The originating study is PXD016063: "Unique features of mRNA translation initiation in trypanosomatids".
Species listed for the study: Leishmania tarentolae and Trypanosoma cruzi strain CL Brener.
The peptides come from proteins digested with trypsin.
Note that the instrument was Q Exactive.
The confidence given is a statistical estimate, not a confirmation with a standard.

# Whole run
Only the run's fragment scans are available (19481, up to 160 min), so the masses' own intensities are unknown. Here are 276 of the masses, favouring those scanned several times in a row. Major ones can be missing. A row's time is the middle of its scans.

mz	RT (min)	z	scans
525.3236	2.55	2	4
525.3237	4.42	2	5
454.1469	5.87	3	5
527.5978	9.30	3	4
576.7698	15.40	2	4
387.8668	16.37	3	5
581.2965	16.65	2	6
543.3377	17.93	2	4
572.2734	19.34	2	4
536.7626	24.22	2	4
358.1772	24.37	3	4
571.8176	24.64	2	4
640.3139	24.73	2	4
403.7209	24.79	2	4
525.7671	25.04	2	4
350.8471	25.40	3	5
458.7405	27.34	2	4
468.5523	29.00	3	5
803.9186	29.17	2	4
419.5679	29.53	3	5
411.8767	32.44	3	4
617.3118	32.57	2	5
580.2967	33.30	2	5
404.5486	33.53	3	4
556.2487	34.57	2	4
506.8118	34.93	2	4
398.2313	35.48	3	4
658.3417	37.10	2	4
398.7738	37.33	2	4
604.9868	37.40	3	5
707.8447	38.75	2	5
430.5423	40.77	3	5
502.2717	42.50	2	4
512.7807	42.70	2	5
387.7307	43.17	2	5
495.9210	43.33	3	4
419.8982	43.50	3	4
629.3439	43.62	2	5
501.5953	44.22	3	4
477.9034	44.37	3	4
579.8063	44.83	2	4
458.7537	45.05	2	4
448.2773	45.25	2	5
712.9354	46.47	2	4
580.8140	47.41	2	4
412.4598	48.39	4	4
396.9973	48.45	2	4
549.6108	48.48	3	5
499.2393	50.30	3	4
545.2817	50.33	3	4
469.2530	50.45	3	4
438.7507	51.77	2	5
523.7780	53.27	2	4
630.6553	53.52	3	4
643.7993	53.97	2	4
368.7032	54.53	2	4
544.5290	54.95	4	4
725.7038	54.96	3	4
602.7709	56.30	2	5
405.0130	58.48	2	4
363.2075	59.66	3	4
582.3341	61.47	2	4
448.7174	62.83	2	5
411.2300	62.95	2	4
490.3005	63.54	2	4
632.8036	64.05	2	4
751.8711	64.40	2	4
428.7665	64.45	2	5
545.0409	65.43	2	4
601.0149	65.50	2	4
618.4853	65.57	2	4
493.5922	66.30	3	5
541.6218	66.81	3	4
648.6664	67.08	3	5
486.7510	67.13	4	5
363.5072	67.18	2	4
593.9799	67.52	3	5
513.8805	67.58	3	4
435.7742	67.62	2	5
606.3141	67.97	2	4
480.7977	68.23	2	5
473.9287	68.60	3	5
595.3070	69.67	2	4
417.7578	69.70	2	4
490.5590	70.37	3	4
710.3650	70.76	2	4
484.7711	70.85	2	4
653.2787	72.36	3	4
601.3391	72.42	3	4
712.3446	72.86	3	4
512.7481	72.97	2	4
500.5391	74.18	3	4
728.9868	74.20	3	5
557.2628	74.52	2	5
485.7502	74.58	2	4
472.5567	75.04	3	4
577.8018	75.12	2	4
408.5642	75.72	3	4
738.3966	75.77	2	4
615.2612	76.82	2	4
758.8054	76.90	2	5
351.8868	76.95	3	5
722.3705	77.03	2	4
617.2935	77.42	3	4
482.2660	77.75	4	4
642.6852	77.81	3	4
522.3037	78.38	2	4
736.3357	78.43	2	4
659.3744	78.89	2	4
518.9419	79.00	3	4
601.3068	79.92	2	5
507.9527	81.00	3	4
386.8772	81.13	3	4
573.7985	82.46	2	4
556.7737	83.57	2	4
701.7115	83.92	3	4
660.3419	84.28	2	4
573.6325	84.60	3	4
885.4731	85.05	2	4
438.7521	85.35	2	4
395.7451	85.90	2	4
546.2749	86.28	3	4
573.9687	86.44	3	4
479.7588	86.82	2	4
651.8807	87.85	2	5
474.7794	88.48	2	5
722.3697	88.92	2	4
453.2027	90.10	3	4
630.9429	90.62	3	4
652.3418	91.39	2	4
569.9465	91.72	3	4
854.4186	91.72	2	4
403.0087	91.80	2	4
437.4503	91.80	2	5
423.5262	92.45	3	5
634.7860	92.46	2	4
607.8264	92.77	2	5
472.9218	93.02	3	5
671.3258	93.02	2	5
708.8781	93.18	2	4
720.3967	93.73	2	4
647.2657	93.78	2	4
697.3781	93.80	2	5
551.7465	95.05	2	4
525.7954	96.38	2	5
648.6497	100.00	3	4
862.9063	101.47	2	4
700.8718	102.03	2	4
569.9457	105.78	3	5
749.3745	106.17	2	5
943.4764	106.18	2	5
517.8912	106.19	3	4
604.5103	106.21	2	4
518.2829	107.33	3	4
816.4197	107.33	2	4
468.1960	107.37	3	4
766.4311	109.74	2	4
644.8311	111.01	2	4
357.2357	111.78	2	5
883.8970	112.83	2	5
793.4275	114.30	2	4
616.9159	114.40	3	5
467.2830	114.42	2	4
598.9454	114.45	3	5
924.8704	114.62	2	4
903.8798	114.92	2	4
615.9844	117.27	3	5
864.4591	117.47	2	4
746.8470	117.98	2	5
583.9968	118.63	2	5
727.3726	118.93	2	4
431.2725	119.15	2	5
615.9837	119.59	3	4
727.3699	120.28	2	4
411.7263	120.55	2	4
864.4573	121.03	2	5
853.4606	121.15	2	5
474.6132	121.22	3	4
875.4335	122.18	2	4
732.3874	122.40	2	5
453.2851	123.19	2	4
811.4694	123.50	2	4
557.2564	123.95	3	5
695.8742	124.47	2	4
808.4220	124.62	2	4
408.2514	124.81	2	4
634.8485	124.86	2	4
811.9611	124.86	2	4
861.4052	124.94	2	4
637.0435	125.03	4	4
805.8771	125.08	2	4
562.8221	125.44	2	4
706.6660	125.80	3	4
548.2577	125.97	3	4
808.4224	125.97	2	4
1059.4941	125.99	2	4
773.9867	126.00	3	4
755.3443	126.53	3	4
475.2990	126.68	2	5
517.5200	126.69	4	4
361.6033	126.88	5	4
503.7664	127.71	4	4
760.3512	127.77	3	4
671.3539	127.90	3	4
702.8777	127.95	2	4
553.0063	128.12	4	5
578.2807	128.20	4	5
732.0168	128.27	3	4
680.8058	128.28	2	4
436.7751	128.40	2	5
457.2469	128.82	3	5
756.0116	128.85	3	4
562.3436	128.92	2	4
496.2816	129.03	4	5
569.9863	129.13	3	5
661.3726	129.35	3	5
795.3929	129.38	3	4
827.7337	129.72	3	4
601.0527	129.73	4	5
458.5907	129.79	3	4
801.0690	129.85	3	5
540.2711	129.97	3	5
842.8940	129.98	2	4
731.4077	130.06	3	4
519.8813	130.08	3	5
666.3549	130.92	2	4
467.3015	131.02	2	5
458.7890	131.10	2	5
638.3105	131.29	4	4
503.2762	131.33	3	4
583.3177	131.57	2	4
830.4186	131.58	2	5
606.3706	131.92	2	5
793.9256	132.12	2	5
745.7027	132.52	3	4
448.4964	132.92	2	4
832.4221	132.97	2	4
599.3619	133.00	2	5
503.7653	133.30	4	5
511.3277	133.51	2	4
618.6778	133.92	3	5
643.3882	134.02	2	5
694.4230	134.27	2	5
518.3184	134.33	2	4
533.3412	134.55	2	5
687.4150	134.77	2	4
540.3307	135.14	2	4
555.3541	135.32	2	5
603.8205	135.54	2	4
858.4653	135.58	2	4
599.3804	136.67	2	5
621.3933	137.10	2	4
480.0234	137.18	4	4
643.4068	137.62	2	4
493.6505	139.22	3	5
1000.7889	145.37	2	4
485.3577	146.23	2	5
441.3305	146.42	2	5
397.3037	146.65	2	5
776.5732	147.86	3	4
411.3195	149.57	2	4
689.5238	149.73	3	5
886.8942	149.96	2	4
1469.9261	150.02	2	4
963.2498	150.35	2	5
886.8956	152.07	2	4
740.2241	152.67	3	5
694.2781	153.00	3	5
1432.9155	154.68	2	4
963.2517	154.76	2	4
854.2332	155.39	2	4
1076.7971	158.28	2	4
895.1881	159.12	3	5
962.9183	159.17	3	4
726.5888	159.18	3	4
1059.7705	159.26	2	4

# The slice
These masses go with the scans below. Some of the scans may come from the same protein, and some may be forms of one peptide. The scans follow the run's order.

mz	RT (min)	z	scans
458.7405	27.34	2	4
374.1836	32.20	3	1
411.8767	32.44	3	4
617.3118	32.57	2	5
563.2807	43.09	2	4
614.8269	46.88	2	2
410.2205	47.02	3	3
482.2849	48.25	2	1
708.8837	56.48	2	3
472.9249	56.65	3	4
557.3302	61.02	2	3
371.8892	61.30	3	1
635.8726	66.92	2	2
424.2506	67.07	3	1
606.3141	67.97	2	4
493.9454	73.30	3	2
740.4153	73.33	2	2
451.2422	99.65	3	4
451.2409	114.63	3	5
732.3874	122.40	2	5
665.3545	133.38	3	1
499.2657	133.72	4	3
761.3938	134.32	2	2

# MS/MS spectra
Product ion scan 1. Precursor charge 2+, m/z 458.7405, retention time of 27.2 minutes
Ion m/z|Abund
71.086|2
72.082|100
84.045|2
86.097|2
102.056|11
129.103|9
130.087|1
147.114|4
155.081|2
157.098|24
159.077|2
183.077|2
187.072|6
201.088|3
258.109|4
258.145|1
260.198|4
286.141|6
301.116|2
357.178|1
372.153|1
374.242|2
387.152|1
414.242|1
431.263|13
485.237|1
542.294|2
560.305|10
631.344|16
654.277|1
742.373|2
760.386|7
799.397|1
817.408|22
Possible peptides:
1) VGEAEGNIK (99%)
Explained peaks:
72.08: imm(V)
157.10: b2
817.41: y8
631.34: y6
431.26: y4
102.06: imm(E)
560.31: y5
129.10: a2
760.39: y7
187.07: internal-GE
286.14: b3
258.11: internal-GEA
147.11: y1
260.20: y2
201.09: internal-EA
183.08: internal-EA-18
86.10: imm(L/I)
159.08: internal-GE-28
301.12: internal-EGN
84.05: imm(E-18)
374.24: y3
542.29: y5-18
742.37: y7-18
357.18: b4
372.15: internal-AEGN
258.15: a3
387.15: internal-GEAE
799.40: y8-18
130.09: y1-17

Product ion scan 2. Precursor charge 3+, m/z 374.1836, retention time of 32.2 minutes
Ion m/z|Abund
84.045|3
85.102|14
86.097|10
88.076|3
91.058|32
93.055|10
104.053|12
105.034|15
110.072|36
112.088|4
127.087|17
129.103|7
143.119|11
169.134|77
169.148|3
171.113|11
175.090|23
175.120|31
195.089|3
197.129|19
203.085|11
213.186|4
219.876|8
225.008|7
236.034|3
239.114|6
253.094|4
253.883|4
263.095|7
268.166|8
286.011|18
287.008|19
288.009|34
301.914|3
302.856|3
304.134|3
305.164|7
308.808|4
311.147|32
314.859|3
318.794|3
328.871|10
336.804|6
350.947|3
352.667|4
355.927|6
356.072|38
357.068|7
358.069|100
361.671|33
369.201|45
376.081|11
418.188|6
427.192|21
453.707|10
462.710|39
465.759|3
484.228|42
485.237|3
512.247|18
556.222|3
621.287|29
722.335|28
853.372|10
Possible peptides:
1) PVAMTHDGHR (99%)
Explained peaks:
169.13: a2
369.20: y3
484.23: y4
462.71: y8(2+)
110.07: imm(H)
361.67: y6(2+)
311.15: y5(2+)
175.12: y1
621.29: y5
722.34: y6
175.09: internal-AM-28
427.19: y7(2+)
197.13: b2
512.25: y9(2+)
104.05: imm(M)
171.11: internal-VA
203.09: internal-AM
143.12: internal-VA-28
853.37: y7
453.71: y8-18(2+)
268.17: b3
418.19: y7-18(2+)
239.11: internal-TH
352.67: y6-18(2+)
112.09: imm(R-17)
308.81: y8(3+)
253.09: internal-HD
195.09: internal-GH
304.13: internal-AMT

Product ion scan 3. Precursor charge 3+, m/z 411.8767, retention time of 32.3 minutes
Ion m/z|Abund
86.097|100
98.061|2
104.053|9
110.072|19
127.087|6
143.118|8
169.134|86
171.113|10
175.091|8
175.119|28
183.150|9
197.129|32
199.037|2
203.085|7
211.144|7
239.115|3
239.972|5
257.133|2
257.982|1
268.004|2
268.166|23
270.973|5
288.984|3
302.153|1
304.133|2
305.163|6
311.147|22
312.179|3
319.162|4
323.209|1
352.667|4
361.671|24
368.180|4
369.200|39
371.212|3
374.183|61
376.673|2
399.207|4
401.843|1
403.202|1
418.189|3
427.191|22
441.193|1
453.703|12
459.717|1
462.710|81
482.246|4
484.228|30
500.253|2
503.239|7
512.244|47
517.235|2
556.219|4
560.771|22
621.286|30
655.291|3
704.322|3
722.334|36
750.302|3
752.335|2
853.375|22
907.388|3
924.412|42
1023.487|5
Against scan 2, this peptide measures about 113.08 Da heavier. Recurring here: that scan's y5, y5(2+), y6, y6(2+), y7, y7(2+), y8(2+) and y9(2+).
Possible peptides:
1) IPVAMTHDGHR (99%)
Explained peaks:
86.10: imm(L/I)
169.13: internal-PV-28
462.71: y8(2+)
374.18: y10(3+)
512.24: y9(2+)
924.41: y8
369.20: y3
722.33: y6
197.13: internal-PV
621.29: y5
484.23: y4
175.12: y1
361.67: y6(2+)
268.17: internal-PVA
560.77: y10(2+)
853.38: y7
311.15: y5(2+)
427.19: y7(2+)
110.07: imm(H)
453.70: y8-18(2+)
171.11: internal-VA
183.15: a2
104.05: imm(M)
175.09: internal-AM-28
143.12: internal-VA-28
503.24: y9-18(2+)
203.09: internal-AM
211.14: b2
1023.49: y9
352.67: y6-18(2+)
399.21: internal-PVAM
418.19: y7-18(2+)
907.39: y8-17
704.32: y6-18
239.12: internal-TH
312.18: y2
304.13: internal-AMT
500.25: internal-PVAMT
441.19: internal-AMTH
302.15: internal-VAM
403.20: internal-VAMT

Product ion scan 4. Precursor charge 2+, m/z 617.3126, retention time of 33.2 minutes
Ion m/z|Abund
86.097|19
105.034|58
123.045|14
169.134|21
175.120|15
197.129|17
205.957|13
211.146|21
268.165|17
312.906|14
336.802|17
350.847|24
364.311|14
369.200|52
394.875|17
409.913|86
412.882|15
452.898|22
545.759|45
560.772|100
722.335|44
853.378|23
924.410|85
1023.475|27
The same neutral mass as scan 3, in a different charge state. Recurring here: scan 3's b2, y1, y3, y6, y7, y8, y9 and y10(2+).
Possible peptides:
1) IPVAMTHDGHR (99%)
Explained peaks:
560.77: y10(2+)
924.41: y8
369.20: y3
722.34: y6
1023.48: y9
853.38: y7
169.13: internal-PV-28
211.15: b2
86.10: imm(L/I)
268.17: internal-PVA
197.13: internal-PV
175.12: y1

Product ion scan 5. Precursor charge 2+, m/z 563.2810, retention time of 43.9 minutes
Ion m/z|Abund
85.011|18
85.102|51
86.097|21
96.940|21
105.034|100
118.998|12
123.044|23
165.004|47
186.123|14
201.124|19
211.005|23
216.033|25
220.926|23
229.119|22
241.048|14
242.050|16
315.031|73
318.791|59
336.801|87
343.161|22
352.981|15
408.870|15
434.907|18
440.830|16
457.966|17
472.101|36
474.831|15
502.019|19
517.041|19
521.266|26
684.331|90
Possible peptides:
1) VENVYTSTGR (90%)
Explained peaks:
684.33: y6
521.27: y5
343.16: b3
229.12: b2
201.12: a2

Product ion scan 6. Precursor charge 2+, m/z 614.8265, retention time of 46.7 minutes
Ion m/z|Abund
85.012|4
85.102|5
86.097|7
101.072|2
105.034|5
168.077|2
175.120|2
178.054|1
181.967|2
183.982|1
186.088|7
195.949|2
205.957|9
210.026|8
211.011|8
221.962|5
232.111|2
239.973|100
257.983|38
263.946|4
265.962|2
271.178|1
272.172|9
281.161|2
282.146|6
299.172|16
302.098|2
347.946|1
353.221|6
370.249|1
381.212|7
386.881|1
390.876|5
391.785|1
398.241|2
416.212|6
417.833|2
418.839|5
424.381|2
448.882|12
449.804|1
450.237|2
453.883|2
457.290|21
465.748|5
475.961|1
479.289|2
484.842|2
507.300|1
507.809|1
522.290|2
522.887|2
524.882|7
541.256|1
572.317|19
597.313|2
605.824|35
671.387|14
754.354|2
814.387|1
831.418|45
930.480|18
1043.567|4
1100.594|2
Possible peptides:
1) QGLVC(cam)VDGKPR (99%)
Explained peaks:
831.42: y7
605.82: parent-18(2+)
457.29: y4
572.32: y5
930.48: y8
299.17: b3
671.39: y6
272.17: y2
86.10: imm(L/I)
381.21: b4-17
186.09: b2
282.15: b3-17
416.21: y7(2+)
465.75: y8(2+)
1043.57: y9
168.08: b2-18
754.35: b7-18
522.29: y9(2+)
398.24: b4
1100.59: y10
281.16: b3-18
101.07: a1
175.12: y1
271.18: a3
814.39: y7-17
370.25: a4

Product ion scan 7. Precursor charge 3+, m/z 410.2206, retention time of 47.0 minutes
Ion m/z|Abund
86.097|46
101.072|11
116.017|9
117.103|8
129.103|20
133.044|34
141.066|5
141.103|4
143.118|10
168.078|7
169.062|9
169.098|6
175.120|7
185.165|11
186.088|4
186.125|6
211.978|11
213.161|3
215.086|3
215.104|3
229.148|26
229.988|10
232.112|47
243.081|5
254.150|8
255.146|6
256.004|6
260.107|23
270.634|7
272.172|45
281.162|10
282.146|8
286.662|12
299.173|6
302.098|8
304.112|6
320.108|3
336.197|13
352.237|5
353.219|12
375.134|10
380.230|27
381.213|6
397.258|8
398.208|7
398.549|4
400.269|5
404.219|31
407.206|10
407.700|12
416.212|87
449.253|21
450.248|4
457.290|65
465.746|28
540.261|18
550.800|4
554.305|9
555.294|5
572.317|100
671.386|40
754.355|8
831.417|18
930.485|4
Same neutral mass as scan 6, in a different charge state and at about the same time. The peaks in common include scan 6's y2, y4, y5, y6, y7, y7(2+), y8 and y8(2+).
Possible peptides:
1) QGLVC(cam)VDGKPR (99%)
Explained peaks:
572.32: y5
416.21: y7(2+)
457.29: y4
232.11: internal-VC(cam)-28
86.10: imm(L/I)
272.17: y2
671.39: y6
133.04: imm(C(cam))
404.22: parent-18(3+)
465.75: y8(2+)
380.23: b4-18
229.15: y4(2+)
260.11: internal-VC(cam)
540.26: b5-18
831.42: y7
336.20: y6(2+)
286.66: y5(2+)
407.70: y7-17(2+)
185.17: internal-LV-28
101.07: a1
281.16: b3-18
407.21: y7-18(2+)
375.13: internal-C(cam)VD
554.31: y5-18
169.06: b2-17
282.15: b3-17
754.36: b7-18
168.08: b2-18
398.21: internal-DGKP
175.12: y1
299.17: b3
186.13: internal-GK
255.15: y2-17
381.21: b4-17
400.27: y3
555.29: y5-17
186.09: b2
550.80: y10(2+)
930.49: y8
213.16: internal-LV
215.10: internal-VD

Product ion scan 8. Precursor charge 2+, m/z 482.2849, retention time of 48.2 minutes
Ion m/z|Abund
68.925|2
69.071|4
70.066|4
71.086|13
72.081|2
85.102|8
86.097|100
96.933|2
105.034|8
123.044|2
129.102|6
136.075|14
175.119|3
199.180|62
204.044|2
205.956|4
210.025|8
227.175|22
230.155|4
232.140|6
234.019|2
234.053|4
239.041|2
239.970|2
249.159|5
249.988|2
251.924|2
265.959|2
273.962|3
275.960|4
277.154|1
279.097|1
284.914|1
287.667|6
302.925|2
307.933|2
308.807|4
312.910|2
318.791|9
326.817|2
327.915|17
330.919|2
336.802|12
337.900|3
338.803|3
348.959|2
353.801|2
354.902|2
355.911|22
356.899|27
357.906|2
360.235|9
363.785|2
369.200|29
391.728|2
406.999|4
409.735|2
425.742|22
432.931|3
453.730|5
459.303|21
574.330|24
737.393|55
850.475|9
Possible peptides:
1) ILYDVKGR (99%)
Explained peaks:
86.10: imm(L/I)
199.18: a2
737.39: y6
369.20: y6(2+)
574.33: y5
227.18: b2
425.74: y7(2+)
459.30: y4
136.08: imm(Y)
360.24: y3
850.48: y7
287.67: y5(2+)
232.14: y2
249.16: internal-LY-28
230.16: y4(2+)
175.12: y1
72.08: imm(V)
277.15: internal-LY
279.10: internal-YD

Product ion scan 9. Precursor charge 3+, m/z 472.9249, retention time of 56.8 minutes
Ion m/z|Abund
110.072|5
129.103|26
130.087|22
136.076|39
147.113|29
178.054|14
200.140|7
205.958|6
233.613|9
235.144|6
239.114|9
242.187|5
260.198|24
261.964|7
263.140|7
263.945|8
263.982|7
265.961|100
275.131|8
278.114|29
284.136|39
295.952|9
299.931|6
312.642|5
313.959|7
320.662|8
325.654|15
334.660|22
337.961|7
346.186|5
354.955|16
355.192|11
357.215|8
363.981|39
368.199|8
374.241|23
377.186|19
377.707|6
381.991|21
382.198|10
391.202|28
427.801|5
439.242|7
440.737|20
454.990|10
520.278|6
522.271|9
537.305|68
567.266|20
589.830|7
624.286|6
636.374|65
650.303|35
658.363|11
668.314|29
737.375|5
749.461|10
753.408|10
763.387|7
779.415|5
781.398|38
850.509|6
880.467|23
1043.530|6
Possible peptides:
1) THRGDTLVYNLK (99%)
Explained peaks:
537.31: y4
636.37: y5
136.08: imm(Y)
284.14: b5(2+)
781.40: b7
650.30: b6-18
278.11: internal-YN
147.11: y1
668.31: b6
391.20: b7(2+)
129.10: y1-18
260.20: y2
374.24: y3
880.47: b8
130.09: y1-17
334.66: b6(2+)
567.27: b5
440.74: b8(2+)
377.19: internal-VYN
325.65: b6-18(2+)
658.36: y11(2+)
753.41: a7
382.20: b7-18(2+)
749.46: y6
522.27: b9(2+)
239.11: b2
357.22: y3-17
275.13: b5-18(2+)
763.39: b7-18
589.83: y10(2+)
263.14: internal-VY
439.24: y11(3+)
1043.53: b9
520.28: y4-17
235.14: internal-VY-28
850.51: y7
242.19: y2-18
110.07: imm(H)

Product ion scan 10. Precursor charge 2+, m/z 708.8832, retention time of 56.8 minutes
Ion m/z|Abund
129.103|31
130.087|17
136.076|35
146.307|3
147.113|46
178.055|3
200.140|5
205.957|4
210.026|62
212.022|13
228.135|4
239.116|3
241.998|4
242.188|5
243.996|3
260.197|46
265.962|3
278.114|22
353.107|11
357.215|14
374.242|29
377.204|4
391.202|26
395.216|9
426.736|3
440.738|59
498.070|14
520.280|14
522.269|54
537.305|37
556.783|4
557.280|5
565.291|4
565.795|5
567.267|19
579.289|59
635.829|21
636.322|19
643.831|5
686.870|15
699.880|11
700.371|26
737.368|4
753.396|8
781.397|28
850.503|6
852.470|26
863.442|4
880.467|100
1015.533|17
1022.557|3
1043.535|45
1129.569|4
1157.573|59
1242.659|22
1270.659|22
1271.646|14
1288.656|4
Same neutral mass as scan 9, in a different charge state and at about the same time. Recurring here: scan 9's b8(2+), b9, b9(2+), y1, y2, y3, y4 and y7.
Possible peptides:
1) THRGDTLVYNLK (99%)
Explained peaks:
880.47: b8
1157.57: b10
579.29: b10(2+)
440.74: b8(2+)
522.27: b9(2+)
147.11: y1
260.20: y2
1043.54: b9
537.31: y4
136.08: imm(Y)
129.10: y1-18
374.24: y3
781.40: b7
391.20: b7(2+)
700.37: parent-17(2+)
852.47: a8
278.11: internal-YN
1242.66: a11
1270.66: b11
635.83: b11(2+)
567.27: b5
1015.53: a9
130.09: y1-17
357.22: y3-17
520.28: y4-17
699.88: parent-18(2+)
395.22: b3
850.50: y7
200.14: internal-NL-28
242.19: y2-18
228.14: internal-NL
377.20: b3-18
863.44: b8-17
1022.56: y9
239.12: b2

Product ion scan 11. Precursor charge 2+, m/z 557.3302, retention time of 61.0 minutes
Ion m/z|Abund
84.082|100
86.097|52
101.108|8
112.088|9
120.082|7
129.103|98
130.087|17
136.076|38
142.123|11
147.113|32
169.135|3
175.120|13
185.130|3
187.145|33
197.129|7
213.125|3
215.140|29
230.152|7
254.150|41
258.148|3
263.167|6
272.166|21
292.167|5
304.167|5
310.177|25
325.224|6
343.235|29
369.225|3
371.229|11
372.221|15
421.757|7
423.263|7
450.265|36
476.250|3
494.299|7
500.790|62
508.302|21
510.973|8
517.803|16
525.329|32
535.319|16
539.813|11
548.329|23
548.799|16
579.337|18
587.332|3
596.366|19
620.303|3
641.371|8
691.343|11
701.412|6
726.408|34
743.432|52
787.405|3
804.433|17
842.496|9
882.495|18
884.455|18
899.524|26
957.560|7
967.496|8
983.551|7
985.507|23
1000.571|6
Possible peptides:
1) LTGVFAPRPR (99%)
Explained peaks:
500.79: y9(2+)
86.10: imm(L/I)
743.43: y6
254.15: b3-18
450.27: y8(2+)
726.41: y6-17
187.15: a2
525.33: y4
215.14: b2
343.24: a4
899.52: y8
548.33: parent-18(2+)
508.30: y4-17
596.37: y5
882.50: y8-17
579.34: y5-17
372.22: y6(2+)
175.12: y1
371.23: b4
842.50: b8
112.09: imm(R-17)
120.08: imm(F)
421.76: y7(2+)
197.13: b2-18
983.55: y9-17
1000.57: y9
304.17: internal-GVF
258.15: internal-TGV
Likely also present: KTNEFALYK (2+), giving y1 147.11, b2 230.15, y2 310.18, y3 423.26, y4 494.30, b5 620.30, y5 641.37, b6 691.34, b7 804.43, y7 884.46, b8 967.50, y8 985.51

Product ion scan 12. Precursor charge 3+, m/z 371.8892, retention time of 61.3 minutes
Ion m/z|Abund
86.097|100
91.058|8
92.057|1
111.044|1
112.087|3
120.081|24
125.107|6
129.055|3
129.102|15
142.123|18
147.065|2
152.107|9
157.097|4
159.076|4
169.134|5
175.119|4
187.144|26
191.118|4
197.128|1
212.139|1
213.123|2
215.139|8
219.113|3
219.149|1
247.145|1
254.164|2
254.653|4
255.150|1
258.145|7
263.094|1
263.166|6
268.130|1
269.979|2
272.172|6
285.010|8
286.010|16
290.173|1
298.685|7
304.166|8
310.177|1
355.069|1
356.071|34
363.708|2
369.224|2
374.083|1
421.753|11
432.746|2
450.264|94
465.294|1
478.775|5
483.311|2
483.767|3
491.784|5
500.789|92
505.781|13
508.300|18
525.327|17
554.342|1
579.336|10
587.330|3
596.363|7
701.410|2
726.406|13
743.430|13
Same neutral mass as scan 11, at another charge and at about the same time. Recurring here: scan 11's b2, y1, y4, y5, y6, y8(2+) and y9(2+).
Possible peptides:
1) LTGVFAPRPR (99%)
Explained peaks:
86.10: imm(L/I)
450.26: y8(2+)
500.79: y9(2+)
187.14: a2
120.08: imm(F)
508.30: y4-17
525.33: y4
129.10: internal-GV-28
726.41: y6-17
743.43: y6
579.34: y5-17
304.17: internal-GVF
215.14: b2
596.36: y5
258.15: internal-TGV
298.69: y5(2+)
263.17: y4(2+)
272.17: y2
491.78: y9-18(2+)
159.08: internal-TG
175.12: y1
157.10: internal-GV
191.12: internal-FA-28
254.65: y4-17(2+)
219.11: internal-FA
112.09: imm(R-17)
363.71: y6-17(2+)
254.16: y2-18
219.15: internal-VF-28
247.15: internal-VF
197.13: b2-18
290.17: y5-17(2+)

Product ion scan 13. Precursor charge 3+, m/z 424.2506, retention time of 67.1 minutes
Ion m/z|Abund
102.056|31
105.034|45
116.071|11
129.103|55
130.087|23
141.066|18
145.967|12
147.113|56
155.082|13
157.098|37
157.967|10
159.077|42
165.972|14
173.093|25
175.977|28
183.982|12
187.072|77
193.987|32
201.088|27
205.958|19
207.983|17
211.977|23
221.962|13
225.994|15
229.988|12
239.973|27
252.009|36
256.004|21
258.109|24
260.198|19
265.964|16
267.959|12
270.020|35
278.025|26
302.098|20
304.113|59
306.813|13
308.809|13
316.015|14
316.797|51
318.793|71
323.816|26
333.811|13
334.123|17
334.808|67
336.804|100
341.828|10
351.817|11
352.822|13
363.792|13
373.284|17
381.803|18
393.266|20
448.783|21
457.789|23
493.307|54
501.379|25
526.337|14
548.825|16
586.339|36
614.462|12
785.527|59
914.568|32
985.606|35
Against scan 1, the neutral mass is about 354.26 Da heavier. Recurring here: scan 1's b2, y1 and y2. Shifted by that mass: that scan's y4 to 785.53 (y7 here), y5 to 914.57 (y8 here), y6 to 985.61 (y9 here).
Possible peptides:
1) VGEAEGNIKLLK (99%)
Explained peaks:
785.53: y7
147.11: y1
129.10: a2
493.31: y9(2+)
157.10: b2
586.34: y11(2+)
985.61: y9
914.57: y8
102.06: imm(E)
501.38: y4
258.11: internal-GEA
130.09: y1-17
457.79: y8(2+)
448.78: y8-18(2+)
393.27: y7(2+)
260.20: y2
373.28: y3
548.83: y10-18(2+)
614.46: y5

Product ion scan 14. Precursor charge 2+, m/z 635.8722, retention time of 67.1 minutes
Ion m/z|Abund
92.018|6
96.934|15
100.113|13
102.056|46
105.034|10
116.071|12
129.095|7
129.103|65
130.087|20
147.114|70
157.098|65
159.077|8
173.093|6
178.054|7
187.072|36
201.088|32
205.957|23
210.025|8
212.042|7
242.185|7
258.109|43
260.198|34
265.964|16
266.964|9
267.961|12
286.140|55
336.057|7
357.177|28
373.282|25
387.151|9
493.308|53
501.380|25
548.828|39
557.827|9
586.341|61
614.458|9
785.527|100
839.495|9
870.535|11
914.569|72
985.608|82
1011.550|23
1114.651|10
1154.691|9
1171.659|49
Same neutral mass as scan 13, in a different charge state and at about the same time. The peaks in common include that scan's y3, y4, y5, y7, y8, y9, y9(2+) and y11(2+).
Possible peptides:
1) VGEAEGNIKLLK (99%)
Explained peaks:
785.53: y7
985.61: y9
914.57: y8
147.11: y1
129.10: a2
157.10: b2
586.34: y11(2+)
286.14: b3
493.31: y9(2+)
102.06: imm(E)
258.11: internal-GEA
548.83: y10-18(2+)
187.07: internal-GE
260.20: y2
201.09: internal-EA
357.18: b4
373.28: y3
501.38: y4
1011.55: b10
130.09: y1-17
1114.65: y10
387.15: internal-GEAE
557.83: y10(2+)
614.46: y5
159.08: internal-GE-28
242.19: y2-18
173.09: internal-EA-28

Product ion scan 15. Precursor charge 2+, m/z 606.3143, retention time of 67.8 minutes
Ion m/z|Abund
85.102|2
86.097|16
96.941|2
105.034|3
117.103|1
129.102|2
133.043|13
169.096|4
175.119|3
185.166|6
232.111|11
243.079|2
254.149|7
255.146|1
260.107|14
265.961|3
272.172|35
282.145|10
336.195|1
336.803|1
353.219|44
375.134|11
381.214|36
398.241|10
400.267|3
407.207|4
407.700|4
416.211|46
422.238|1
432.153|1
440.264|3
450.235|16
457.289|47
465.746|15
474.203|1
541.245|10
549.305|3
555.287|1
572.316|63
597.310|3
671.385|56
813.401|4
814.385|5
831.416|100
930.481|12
Compared with scan 6, the neutral mass is about 17.02 Da lighter. The peaks in common include scan 6's y2, y4, y5, y6, y7, y7(2+), y8 and y8(2+). Shifted by that mass: scan 6's b3 to 282.15, b4 to 381.21.
Possible peptides:
1) (pyro)-QGLVC(cam)VDGKPR (99%)
Explained peaks:
831.42: y7
572.32: y5
671.39: y6
457.29: y4
416.21: y7(2+)
353.22: a4
381.21: b4
272.17: y2
86.10: imm(L/I)
465.75: y8(2+)
260.11: internal-VC(cam)
133.04: imm(C(cam))
930.48: y8
375.13: internal-C(cam)VD
232.11: internal-VC(cam)-28
282.15: b3
541.25: b5
254.15: a3
814.39: y7-17
407.21: y7-18(2+)
407.70: y7-17(2+)
813.40: y7-18
175.12: y1
597.31: parent-18(2+)
440.26: y4-17
400.27: y3
255.15: y2-17
336.20: y6(2+)
555.29: y5-17
432.15: internal-C(cam)VDG
474.20: internal-VC(cam)VD

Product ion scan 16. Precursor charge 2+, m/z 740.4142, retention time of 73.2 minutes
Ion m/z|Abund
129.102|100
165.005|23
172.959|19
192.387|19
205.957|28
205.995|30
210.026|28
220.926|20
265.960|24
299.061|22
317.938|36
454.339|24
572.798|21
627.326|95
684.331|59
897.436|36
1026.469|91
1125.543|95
Possible peptides:
1) LLKVENVYTSTGR (90%)
Explained peaks:
627.33: y11(2+)
1125.54: y10
1026.47: y9
684.33: y6
897.44: y8
454.34: b4

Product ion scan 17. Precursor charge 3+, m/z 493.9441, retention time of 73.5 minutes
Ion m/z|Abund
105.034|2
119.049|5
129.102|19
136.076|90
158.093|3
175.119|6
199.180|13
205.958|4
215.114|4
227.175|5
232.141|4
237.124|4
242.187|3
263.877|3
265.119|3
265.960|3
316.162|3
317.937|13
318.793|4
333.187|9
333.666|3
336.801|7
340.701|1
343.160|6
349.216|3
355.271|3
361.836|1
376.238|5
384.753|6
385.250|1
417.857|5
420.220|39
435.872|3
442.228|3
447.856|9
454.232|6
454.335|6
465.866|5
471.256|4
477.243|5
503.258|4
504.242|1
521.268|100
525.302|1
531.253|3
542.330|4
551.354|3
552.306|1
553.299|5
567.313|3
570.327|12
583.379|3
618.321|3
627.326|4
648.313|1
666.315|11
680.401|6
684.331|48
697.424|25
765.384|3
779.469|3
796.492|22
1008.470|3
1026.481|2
Same neutral mass as scan 16, in a different charge state and at about the same time. The peaks in common include that scan's b4, y6, y9 and y11(2+).
Possible peptides:
1) LLKVENVYTSTGR (99%)
Explained peaks:
521.27: y5
136.08: imm(Y)
684.33: y6
420.22: y4
697.42: b6
796.49: b7
199.18: a2
666.32: y6-18
333.19: y3
680.40: b6-17
454.34: b4
343.16: internal-VEN
175.12: y1
227.18: b2
237.12: internal-YT-28
215.11: y2-17
503.26: y5-18
232.14: y2
471.26: internal-KVEN
627.33: y11(2+)
583.38: b5
349.22: b6(2+)
442.23: internal-VENV
779.47: b7-17
355.27: b3
1008.47: y9-18
333.67: y6-18(2+)
265.12: internal-YT
765.38: y7-18
316.16: y3-17
242.19: internal-LK
158.09: y1-17
618.32: y11-18(2+)
1026.48: y9
504.24: y5-17
340.70: b6-17(2+)

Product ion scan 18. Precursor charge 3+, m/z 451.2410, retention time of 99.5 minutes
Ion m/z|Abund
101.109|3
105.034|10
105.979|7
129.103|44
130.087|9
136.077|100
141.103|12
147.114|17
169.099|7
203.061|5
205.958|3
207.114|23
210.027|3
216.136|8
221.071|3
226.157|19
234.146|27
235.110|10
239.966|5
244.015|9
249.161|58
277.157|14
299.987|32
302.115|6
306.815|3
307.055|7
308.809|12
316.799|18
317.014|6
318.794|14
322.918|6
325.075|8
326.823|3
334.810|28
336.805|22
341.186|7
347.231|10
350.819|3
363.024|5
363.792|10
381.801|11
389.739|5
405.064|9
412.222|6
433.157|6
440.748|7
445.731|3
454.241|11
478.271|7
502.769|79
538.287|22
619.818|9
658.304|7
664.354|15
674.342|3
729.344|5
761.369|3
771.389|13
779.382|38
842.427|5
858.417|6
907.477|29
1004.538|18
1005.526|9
Possible peptides:
1) LYAPKDWMLSK (99%)
Explained peaks:
136.08: imm(Y)
502.77: y8(2+)
249.16: a2
129.10: y1-18
779.38: y6
907.48: y7
234.15: y2
207.11: internal-YA-28
538.29: y9(2+)
226.16: internal-PK
1004.54: y8
147.11: y1
664.35: y5
277.16: b2
771.39: internal-PKDWML
141.10: internal-AP-28
454.24: y7(2+)
347.23: y3
235.11: internal-YA
130.09: y1-17
619.82: y10(2+)
216.14: y2-18
169.10: internal-AP
341.19: internal-PKD
658.30: internal-PKDWM
478.27: y4
302.12: internal-DW
433.16: internal-DWM
412.22: internal-APKD
761.37: y6-18
445.73: y7-17(2+)
101.11: imm(K)

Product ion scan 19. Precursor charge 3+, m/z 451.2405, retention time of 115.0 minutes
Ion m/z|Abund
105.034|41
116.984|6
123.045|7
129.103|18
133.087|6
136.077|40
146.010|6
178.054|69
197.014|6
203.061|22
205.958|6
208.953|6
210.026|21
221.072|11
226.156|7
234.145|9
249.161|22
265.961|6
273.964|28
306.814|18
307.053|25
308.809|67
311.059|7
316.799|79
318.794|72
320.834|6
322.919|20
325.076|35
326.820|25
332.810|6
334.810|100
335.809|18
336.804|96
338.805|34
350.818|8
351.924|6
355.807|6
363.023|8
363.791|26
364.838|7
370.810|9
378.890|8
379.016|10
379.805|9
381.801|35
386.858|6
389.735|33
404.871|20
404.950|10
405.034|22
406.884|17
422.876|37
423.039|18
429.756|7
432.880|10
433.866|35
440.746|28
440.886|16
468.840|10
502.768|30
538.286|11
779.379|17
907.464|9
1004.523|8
Same precursor as scan 18, but 16 min later. Shared peaks include that scan's y2, y6, y7, y8, y8(2+) and y9(2+).
Possible peptides:
1) LYAPKDWMLSK (90%)
Explained peaks:
136.08: imm(Y)
502.77: y8(2+)
249.16: a2
129.10: y1-18
779.38: y6
538.29: y9(2+)
234.15: y2
907.46: y7
1004.52: y8

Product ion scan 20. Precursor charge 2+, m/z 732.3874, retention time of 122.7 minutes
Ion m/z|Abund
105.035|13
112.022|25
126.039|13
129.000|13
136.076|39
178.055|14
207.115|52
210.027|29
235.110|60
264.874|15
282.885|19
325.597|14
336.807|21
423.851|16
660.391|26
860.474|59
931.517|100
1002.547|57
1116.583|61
Possible peptides:
1) YALNAAEAQMILR (99%)
Explained peaks:
931.52: y8
1116.58: y10
235.11: b2
860.47: y7
1002.55: y9
207.12: a2
136.08: imm(Y)
660.39: y5

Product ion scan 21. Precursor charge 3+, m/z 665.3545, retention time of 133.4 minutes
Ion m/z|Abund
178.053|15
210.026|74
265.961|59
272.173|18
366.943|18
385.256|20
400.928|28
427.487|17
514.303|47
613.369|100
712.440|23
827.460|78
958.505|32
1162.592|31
Possible peptides:
1) KDTKYPVGFMDVVEIPR (99%)
Explained peaks:
613.37: y5
827.46: y7
514.30: y4
958.51: y8
1162.59: y10
712.44: y6
385.26: y3
272.17: y2

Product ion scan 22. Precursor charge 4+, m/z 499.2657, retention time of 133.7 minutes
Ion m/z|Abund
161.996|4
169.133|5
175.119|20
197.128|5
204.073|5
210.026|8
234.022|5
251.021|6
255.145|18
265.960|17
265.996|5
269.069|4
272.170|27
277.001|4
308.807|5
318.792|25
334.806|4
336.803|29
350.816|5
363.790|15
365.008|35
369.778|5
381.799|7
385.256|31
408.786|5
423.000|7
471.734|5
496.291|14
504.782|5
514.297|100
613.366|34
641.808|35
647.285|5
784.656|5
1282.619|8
Same neutral mass as scan 21, in a different charge state and at about the same time. Shared peaks include that scan's y2, y3, y4 and y5.
Possible peptides:
1) KDTKYPVGFMDVVEIPR (90%)
Explained peaks:
514.30: y4
641.81: b11(2+)
613.37: y5
385.26: y3
272.17: y2
175.12: y1
255.15: y2-17
496.29: y4-18
1282.62: b11
169.13: internal-PV-28
647.29: internal-PVGFMD
197.13: internal-PV

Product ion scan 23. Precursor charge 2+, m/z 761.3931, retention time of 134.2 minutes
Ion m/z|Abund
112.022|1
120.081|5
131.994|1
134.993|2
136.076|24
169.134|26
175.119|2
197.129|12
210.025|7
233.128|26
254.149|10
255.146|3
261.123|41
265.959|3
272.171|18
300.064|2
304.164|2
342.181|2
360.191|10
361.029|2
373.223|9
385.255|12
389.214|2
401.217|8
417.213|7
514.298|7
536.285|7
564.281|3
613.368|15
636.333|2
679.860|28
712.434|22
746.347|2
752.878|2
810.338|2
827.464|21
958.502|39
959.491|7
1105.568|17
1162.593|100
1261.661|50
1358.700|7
Compared with scan 22, the neutral mass is about 472.26 Da lighter. Recurring here: that scan's y1, y2, y3, y4 and y5.
Possible peptides:
1) YPVGFMDVVEIPR (99%)
Explained peaks:
1162.59: y10
1261.66: y11
261.12: b2
958.50: y8
679.86: y12(2+)
233.13: a2
169.13: internal-PV-28
136.08: imm(Y)
712.43: y6
827.46: y7
272.17: y2
1105.57: y9
613.37: y5
197.13: internal-PV
385.26: y3
254.15: internal-PVG
360.19: b3
401.22: internal-PVGF
514.30: y4
417.21: b4
536.29: a5
120.08: imm(F)
564.28: b5
255.15: y2-17
175.12: y1
342.18: b3-18
752.88: parent-17(2+)
304.16: internal-VGF

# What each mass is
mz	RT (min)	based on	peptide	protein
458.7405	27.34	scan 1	VGEAEGNIK	40S ribosomal protein S4 (Q4D5P4)
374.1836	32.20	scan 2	PVAMTHDGHR	40S ribosomal protein S4 (Q4D5P4)
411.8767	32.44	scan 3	IPVAMTHDGHR	40S ribosomal protein S4 (Q4D5P4)
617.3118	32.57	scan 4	IPVAMTHDGHR	40S ribosomal protein S4 (Q4D5P4)
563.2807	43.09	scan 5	VENVYTSTGR	40S ribosomal protein S4 (Q4D5P4)
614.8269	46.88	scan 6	QGLVC(cam)VDGKPR	40S ribosomal protein S4 (Q4D5P4)
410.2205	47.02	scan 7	QGLVC(cam)VDGKPR	40S ribosomal protein S4 (Q4D5P4)
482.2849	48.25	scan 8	ILYDVKGR	40S ribosomal protein S4 (Q4D5P4)
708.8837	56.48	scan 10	THRGDTLVYNLK	40S ribosomal protein S4 (Q4D5P4)
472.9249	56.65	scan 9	THRGDTLVYNLK	40S ribosomal protein S4 (Q4D5P4)
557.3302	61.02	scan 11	LTGVFAPRPR	40S ribosomal protein S4 (Q4D5P4)
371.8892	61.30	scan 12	LTGVFAPRPR	40S ribosomal protein S4 (Q4D5P4)
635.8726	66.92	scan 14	VGEAEGNIKLLK	40S ribosomal protein S4 (Q4D5P4)
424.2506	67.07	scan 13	VGEAEGNIKLLK	40S ribosomal protein S4 (Q4D5P4)
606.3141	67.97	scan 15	(pyro)-QGLVC(cam)VDGKPR	40S ribosomal protein S4 (Q4D5P4)
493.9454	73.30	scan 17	LLKVENVYTSTGR	40S ribosomal protein S4 (Q4D5P4)
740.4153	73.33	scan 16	LLKVENVYTSTGR	40S ribosomal protein S4 (Q4D5P4)
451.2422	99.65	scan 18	LYAPKDWMLSK	40S ribosomal protein S4 (Q4D5P4)
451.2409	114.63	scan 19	LYAPKDWMLSK	40S ribosomal protein S4 (Q4D5P4)
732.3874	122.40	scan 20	YALNAAEAQMILR	40S ribosomal protein S4 (Q4D5P4)
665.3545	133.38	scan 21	KDTKYPVGFMDVVEIPR	40S ribosomal protein S4 (Q4D5P4)
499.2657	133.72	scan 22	KDTKYPVGFMDVVEIPR	40S ribosomal protein S4 (Q4D5P4)
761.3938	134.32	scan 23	YPVGFMDVVEIPR	40S ribosomal protein S4 (Q4D5P4)

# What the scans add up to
- Scans 1, 2, 3, 4, 5, 6, 7, 8, 9, 10, 11, 12, 13, 14, 15, 16, 17, 18, 19, 20, 21, 22 and 23: 14 peptides of 40S ribosomal protein S4 (Tc00.1047053509683.117, Q4D5P4, Trypanosoma cruzi). These scans cover residues 9-29, 51-91, 98-105, 111-143 and 151-162 of its 273 residues.